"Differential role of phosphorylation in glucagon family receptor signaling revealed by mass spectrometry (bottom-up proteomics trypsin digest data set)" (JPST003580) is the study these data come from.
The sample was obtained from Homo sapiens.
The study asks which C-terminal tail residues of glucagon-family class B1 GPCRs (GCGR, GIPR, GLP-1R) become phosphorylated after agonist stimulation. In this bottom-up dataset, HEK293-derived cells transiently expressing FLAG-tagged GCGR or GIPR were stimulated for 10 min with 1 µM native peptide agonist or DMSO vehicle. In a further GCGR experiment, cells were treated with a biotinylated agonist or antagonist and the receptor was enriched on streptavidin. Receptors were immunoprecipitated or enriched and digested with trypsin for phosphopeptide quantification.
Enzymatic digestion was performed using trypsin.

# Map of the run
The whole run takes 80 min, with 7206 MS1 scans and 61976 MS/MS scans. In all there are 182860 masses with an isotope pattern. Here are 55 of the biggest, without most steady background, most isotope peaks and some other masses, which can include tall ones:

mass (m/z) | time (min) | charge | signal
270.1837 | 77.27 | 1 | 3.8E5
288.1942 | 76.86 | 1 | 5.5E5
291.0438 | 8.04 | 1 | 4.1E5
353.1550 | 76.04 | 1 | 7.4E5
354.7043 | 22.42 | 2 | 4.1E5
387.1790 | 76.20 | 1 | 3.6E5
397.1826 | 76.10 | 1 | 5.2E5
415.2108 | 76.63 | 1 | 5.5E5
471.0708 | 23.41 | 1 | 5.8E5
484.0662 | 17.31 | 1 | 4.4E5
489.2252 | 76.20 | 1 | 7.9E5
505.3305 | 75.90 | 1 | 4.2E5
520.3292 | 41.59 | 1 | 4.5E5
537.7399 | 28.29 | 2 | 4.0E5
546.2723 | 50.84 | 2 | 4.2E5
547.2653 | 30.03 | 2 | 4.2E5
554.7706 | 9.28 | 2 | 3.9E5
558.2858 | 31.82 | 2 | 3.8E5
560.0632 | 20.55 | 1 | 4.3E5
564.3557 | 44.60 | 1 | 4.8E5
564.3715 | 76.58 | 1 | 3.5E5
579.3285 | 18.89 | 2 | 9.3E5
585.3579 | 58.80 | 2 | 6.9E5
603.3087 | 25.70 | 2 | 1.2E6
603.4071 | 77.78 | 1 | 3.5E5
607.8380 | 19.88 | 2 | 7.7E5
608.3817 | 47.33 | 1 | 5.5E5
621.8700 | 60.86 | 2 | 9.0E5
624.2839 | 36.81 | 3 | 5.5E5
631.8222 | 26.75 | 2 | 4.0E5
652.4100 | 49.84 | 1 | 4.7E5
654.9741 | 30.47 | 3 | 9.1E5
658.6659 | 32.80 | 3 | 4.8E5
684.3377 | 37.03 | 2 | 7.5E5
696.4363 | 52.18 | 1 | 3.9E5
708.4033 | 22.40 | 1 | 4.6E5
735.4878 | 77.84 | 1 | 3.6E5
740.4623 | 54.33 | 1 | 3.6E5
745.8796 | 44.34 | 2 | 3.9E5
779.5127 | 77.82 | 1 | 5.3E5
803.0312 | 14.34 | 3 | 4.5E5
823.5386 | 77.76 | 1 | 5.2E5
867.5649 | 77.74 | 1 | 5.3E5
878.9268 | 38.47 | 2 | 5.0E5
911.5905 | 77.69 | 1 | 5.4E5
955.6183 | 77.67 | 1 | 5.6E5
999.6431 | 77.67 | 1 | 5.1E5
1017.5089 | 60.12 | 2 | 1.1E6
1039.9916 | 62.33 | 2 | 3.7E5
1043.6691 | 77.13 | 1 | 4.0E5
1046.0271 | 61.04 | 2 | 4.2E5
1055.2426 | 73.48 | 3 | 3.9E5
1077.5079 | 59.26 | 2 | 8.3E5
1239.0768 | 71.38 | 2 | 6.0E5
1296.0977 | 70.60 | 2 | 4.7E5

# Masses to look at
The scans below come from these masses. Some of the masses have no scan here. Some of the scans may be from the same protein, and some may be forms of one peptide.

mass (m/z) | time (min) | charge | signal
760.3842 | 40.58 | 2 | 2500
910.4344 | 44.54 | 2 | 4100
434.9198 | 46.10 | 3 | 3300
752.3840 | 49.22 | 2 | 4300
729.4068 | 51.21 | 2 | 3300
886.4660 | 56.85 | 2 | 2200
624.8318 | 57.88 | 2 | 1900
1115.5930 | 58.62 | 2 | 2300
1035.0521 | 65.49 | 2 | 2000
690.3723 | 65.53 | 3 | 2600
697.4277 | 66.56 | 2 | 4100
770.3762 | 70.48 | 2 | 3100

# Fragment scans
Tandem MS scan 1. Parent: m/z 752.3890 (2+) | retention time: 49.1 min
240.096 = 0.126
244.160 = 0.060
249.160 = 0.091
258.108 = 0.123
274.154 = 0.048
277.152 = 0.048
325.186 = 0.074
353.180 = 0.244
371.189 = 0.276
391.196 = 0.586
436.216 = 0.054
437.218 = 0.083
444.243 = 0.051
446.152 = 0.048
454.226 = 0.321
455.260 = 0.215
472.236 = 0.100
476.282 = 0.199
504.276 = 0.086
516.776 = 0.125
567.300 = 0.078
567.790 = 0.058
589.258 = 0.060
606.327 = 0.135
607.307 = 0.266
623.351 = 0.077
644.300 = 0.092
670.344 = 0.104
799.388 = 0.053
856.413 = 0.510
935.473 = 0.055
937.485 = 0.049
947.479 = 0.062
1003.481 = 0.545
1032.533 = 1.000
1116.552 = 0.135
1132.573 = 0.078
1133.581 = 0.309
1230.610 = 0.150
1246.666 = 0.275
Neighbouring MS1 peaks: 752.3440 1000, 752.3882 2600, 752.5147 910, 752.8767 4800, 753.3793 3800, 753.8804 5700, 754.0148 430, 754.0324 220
Interpretation: EQLTPSQIMSLEK
Confidence in the match: fairly confident
Source protein: Transcription factor A, mitochondrial (TFAM, Q00059)
Peak annotations:
- y5, 607.307
- y8, 935.473
- y9, 1032.533
- y9^2, 516.776
- y10, 1133.581
- y10^2, 567.300
- y11, 1246.666
- b2, 258.108
- b3, 371.189
- b4, 472.236
- y10-17, 1116.552
- b2-18, 240.096
- b3-18, 353.180
- b4-18, 454.226
- a4, 444.243
- PSQIMS internal, 644.300

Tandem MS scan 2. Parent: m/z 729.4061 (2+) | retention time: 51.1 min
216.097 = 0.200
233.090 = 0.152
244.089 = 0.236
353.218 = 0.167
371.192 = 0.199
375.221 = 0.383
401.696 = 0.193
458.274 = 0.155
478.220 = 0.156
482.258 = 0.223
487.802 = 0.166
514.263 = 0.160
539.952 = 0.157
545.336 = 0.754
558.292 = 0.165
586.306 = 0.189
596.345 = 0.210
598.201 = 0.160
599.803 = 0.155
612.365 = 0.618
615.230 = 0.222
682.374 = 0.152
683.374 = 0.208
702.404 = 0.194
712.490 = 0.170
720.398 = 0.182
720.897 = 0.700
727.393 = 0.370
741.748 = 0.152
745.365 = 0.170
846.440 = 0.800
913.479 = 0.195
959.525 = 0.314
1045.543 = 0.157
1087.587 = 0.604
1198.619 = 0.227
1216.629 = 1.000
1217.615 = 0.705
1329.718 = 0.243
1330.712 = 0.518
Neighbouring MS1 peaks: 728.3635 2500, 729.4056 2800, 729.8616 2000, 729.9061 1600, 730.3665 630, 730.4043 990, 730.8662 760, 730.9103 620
Interpretation: KLEQLDWTVGLR
Confidence in the match: confident
Source protein: Gem-associated protein 4 (GEMIN4, P57678)
Peak annotations:
- y5, 545.336
- y7, 846.440
- y8, 959.525
- y9, 1087.587
- y10, 1216.629
- y11, 1329.718
- b5, 612.365
- b6, 727.393
- b7, 913.479
- y10-18, 1198.619
- y10-18^2, 599.803
- b3-18, 353.218
- b4-17, 482.258
- prec-18^2, 720.398
- prec-17^2, 720.897
- LEQ internal, 371.192

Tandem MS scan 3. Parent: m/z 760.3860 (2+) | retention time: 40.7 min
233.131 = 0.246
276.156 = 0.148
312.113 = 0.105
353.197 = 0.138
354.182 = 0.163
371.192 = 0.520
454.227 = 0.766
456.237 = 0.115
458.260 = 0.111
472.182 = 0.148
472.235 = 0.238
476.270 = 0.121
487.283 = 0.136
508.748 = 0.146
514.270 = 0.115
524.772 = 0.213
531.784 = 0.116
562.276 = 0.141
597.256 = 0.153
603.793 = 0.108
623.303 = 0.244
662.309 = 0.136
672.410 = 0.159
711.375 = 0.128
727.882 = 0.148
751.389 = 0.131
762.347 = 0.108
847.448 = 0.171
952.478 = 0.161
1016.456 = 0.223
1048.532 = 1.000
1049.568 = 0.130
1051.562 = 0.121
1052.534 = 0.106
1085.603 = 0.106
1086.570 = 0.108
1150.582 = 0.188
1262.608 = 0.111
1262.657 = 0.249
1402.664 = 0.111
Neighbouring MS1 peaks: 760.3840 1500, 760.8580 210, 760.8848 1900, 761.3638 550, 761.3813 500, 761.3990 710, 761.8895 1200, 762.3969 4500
Relative to scan 1, this peptide measures about 15.99 Da heavier. The peaks in common include scan 1's b3 and b4. Shifted by that mass, divided by the ion's charge: that scan's y5 to 623.303, y9 to 1048.532, y9^2 to 524.772, y11 to 1262.657.
Interpretation: EQLTPSQIM(ox)SLEK
Confidence in the match: confident
Source protein: Transcription factor A, mitochondrial (TFAM, Q00059)
Peak annotations:
- y2, 276.156
- y4, 476.270
- y5, 623.303
- y9, 1048.532
- y9^2, 524.772
- y11, 1262.657
- b3, 371.192
- b4, 472.235
- y4-18, 458.260
- b4-18, 454.227
- prec-18^2, 751.389

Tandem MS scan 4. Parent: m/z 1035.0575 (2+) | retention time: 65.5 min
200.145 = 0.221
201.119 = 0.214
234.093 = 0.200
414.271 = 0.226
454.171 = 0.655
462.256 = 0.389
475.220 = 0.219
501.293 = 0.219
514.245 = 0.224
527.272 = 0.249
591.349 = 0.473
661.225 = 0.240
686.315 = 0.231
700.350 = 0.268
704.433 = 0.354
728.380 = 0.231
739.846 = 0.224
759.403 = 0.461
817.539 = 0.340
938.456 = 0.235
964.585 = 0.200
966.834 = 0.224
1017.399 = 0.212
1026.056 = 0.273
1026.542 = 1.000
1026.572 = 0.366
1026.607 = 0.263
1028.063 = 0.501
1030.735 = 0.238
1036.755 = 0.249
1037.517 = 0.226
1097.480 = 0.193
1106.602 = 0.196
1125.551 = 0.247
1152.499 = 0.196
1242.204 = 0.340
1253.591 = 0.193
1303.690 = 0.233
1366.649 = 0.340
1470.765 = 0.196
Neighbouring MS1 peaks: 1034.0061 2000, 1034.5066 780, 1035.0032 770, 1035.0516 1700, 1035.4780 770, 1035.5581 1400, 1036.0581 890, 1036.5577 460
Interpretation: QVIHLILEC(cam)YADLSLPGK
Confidence in the match: fairly confident
Source protein: Gem-associated protein 4 (GEMIN4, P57678)
Peak annotations:
- y4, 414.271
- b6, 704.433
- b7, 817.539
- b9, 1106.602
- b12^2, 728.380
- prec-18^2, 1026.056
- prec-17^2, 1026.542

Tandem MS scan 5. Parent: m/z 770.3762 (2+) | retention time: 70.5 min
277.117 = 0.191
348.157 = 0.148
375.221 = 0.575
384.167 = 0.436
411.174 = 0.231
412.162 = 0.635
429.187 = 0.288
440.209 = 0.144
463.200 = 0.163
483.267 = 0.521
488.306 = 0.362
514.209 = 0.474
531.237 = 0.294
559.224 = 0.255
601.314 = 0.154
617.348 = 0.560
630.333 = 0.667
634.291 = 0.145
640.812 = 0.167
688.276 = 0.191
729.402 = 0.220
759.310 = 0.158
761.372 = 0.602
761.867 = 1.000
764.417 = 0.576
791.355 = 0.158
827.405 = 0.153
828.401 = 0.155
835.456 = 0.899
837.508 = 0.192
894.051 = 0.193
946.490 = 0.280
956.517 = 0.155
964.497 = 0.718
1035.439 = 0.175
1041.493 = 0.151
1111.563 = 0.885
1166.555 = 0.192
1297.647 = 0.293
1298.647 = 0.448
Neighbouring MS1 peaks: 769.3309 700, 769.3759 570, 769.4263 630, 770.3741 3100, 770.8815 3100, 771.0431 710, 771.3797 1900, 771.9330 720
Interpretation: QNWFEAFEILDK
Confidence in the match: confident
Source protein: Probable serine carboxypeptidase CPVL (CPVL, Q9H3G5)
Peak annotations:
- y3, 375.221
- y4, 488.306
- y5, 617.348
- y6, 764.417
- y7, 835.456
- y8, 964.497
- y9, 1111.563
- y10, 1297.647
- b3, 429.187
- y8-18, 946.490
- y10-17^2, 640.812
- b3-18, 411.174
- b3-17, 412.162
- b4-17, 559.224
- b5-17, 688.276
- b6-17, 759.310
- prec-18^2, 761.372
- prec-17^2, 761.867
- FE internal, 277.117
- FEA internal, 348.157
- y10 isotope, 1298.647

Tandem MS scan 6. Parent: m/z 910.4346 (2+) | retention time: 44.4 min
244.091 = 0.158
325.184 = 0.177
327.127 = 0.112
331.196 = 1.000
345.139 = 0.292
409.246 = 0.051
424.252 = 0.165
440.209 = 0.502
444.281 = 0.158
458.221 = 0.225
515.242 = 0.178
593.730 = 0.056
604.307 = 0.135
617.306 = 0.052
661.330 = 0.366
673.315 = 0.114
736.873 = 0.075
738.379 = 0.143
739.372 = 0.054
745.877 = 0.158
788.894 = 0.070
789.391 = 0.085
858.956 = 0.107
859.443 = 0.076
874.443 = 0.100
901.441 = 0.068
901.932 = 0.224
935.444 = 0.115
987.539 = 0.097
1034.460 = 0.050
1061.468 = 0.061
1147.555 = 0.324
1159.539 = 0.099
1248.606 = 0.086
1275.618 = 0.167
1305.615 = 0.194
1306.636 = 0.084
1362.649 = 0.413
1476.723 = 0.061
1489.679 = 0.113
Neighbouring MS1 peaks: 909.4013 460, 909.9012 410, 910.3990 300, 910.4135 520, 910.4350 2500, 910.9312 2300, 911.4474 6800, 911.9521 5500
Interpretation: NETLGGTC(cam)LNVGC(cam)IPSK
Confidence in the match: confident
Source protein: Dihydrolipoyl dehydrogenase, mitochondrial (DLD, P09622)
Peak annotations:
- y3, 331.196
- y4, 444.281
- y5, 604.307
- y6, 661.330
- y8, 874.443
- y9, 987.539
- y10, 1147.555
- y11, 1248.606
- y12, 1305.615
- y13, 1362.649
- y14^2, 738.379
- y15^2, 788.894
- b2, 244.091
- b3, 345.139
- b4, 458.221
- b5, 515.242
- b7, 673.315
- b11, 1159.539
- b14, 1489.679
- b3-18, 327.127
- b4-18, 440.209
- prec-18^2, 901.441
- prec-17^2, 901.932
- y15^2 isotope, 789.391

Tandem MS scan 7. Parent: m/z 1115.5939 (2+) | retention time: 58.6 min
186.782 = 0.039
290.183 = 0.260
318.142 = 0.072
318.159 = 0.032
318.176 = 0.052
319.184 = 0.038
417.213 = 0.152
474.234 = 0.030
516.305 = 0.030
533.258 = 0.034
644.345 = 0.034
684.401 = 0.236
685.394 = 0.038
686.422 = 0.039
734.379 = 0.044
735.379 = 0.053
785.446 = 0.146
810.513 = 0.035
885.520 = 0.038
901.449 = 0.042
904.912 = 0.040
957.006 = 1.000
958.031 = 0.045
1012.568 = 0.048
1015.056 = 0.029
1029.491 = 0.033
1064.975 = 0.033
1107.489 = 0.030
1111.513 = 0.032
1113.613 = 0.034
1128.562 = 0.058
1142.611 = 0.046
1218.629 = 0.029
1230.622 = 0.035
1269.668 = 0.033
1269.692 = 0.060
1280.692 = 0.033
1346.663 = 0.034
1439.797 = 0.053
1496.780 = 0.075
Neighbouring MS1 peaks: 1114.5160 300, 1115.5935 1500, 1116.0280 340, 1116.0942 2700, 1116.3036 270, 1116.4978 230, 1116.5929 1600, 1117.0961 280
Interpretation: (cam)-FLPGYVGGIQEGAVTPAGVVNK
Confidence in the match: doubtful
Source protein: 7-dehydrocholesterol reductase (DHCR7, Q9UBM7), if the peptide is right
Peak annotations:
- y5, 516.305
- y7, 684.401
- y8, 785.446
- y11, 1012.568
- y13, 1269.668
- y15, 1439.797
- y16, 1496.780
- y20^2, 957.006
- b2, 318.176
- b6, 734.379
- b11, 1218.629
- b13, 1346.663
- a2, 290.183
- PGY internal, 318.142
- PGYV internal, 417.213
- PGYVG internal, 474.234

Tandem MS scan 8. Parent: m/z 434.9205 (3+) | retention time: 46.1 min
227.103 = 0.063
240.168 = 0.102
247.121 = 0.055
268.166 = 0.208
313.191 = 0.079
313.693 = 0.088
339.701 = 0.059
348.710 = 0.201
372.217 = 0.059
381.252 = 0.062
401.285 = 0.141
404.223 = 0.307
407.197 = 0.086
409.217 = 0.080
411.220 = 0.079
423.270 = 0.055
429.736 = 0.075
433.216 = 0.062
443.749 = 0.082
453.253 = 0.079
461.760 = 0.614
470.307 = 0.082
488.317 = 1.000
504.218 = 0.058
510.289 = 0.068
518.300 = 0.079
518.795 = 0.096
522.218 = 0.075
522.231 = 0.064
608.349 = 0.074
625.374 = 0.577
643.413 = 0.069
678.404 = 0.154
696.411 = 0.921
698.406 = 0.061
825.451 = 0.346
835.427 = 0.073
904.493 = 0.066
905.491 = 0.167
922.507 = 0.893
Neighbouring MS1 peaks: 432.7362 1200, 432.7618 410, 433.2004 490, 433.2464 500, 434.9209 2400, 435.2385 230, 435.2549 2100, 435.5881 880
Interpretation: no confident match

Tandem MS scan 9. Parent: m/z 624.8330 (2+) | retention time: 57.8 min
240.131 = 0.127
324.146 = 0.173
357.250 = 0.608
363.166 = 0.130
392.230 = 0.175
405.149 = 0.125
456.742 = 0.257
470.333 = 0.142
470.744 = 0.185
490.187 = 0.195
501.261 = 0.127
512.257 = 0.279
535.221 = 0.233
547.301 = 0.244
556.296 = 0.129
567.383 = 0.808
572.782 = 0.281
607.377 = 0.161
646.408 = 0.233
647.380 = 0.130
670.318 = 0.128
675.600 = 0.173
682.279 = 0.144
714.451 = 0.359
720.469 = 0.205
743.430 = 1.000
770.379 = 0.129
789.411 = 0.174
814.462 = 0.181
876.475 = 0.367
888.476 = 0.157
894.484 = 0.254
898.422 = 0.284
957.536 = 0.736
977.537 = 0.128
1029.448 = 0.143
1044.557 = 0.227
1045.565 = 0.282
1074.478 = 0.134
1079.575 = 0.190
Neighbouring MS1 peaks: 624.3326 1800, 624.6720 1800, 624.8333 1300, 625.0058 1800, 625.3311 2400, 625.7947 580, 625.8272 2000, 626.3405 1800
Interpretation: (cam)-FSDQFPLPLK
Confidence in the match: fairly confident
Source protein: Transportin-1 (TNPO1, Q92973)
Peak annotations:
- y3, 357.250
- y4, 470.333
- y5, 567.383
- y6, 714.451
- y8, 957.536
- y9, 1044.557
- b4, 535.221
- b5, 682.279
- y9 isotope, 1045.565

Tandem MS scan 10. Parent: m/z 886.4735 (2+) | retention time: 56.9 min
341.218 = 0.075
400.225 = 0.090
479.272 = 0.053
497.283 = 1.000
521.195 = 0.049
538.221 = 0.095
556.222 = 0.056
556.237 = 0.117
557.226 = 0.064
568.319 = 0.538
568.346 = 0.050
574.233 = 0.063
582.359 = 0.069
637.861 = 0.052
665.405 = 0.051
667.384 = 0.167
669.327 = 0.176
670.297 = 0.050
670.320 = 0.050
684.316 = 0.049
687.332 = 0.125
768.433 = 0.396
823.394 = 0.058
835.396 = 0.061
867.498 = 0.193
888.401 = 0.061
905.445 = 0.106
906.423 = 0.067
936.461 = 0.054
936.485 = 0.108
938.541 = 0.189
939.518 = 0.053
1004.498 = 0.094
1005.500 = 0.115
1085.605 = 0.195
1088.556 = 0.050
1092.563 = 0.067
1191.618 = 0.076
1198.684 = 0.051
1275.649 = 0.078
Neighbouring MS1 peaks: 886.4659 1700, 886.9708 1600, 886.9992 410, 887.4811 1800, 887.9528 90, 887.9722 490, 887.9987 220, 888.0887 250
Interpretation: (cam)-SSGPTSLFAVTVAPPGAR
Confidence in the match: tentative
Source protein: Heterogeneous nuclear ribonucleoprotein U (HNRNPU, Q00839), if the peptide is right
Peak annotations:
- y4, 400.225
- y5, 497.283
- y6, 568.319
- y7, 667.384
- y8, 768.433
- y9, 867.498
- y10, 938.541
- y11, 1085.605
- y12, 1198.684
- b7, 687.332
- b9, 905.445
- b10, 1004.498
- b13, 1275.649
- b6-18, 556.237
- b7-18, 669.327
- b10 isotope, 1005.500

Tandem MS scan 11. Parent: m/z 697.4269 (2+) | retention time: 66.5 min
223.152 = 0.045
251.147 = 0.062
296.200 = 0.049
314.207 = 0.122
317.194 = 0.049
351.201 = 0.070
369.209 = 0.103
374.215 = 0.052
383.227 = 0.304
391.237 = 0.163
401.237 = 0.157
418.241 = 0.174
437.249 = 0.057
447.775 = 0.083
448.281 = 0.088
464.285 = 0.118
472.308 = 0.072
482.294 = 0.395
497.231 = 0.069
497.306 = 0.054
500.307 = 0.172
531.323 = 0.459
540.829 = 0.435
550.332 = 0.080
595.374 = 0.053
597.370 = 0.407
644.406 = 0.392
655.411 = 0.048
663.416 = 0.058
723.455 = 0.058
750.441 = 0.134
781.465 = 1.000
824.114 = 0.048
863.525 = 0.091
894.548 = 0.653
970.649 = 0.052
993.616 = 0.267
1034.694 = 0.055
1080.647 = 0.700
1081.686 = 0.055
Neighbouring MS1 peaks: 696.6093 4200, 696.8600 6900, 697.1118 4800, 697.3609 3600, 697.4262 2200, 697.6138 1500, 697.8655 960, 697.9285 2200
Interpretation: SLISVIHLITAAR
Confidence in the match: confident
Source protein: CDP-diacylglycerol--inositol 3-phosphatidyltransferase (CDIPT, O14735)
Peak annotations:
- y3, 317.194
- y4, 418.241
- y5, 531.323
- y6, 644.406
- y7, 781.465
- y7^2, 391.237
- y8, 894.548
- y8^2, 447.775
- y9, 993.616
- y9^2, 497.306
- y10, 1080.647
- y10^2, 540.829
- y11^2, 597.370
- b3, 314.207
- b4, 401.237
- b5, 500.307
- b7, 750.441
- b8, 863.525
- b3-18, 296.200
- b4-18, 383.227
- b5-18, 482.294
- b6-18, 595.374
- a5, 472.308
- IH-28 internal, 223.152
- IH internal, 251.147
- SVIH internal, 437.249
- y8^2 isotope, 448.281

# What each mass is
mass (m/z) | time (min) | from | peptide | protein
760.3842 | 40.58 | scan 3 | EQLTPSQIM(ox)SLEK | TFAM
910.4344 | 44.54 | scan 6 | NETLGGTC(cam)LNVGC(cam)IPSK | DLD
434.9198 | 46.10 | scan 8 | unknown | -
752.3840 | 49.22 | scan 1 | EQLTPSQIMSLEK | TFAM
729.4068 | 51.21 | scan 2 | KLEQLDWTVGLR | GEMIN4
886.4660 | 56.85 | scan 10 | (cam)-SSGPTSLFAVTVAPPGAR (uncertain) | HNRNPU, if the peptide is right
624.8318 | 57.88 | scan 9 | (cam)-FSDQFPLPLK | TNPO1
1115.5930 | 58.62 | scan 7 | (cam)-FLPGYVGGIQEGAVTPAGVVNK (only a guess) | DHCR7, if the peptide is right
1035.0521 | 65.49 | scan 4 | QVIHLILEC(cam)YADLSLPGK | GEMIN4
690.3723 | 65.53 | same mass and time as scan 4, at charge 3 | QVIHLILEC(cam)YADLSLPGK | GEMIN4
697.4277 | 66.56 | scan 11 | SLISVIHLITAAR | CDIPT
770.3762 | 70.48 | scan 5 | QNWFEAFEILDK | CPVL

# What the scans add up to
- Scans 2 and 4: 2 peptides of Gem-associated protein 4 (GEMIN4, P57678). These scans cover residues 478-495 and 762-773 of its 1058 residues.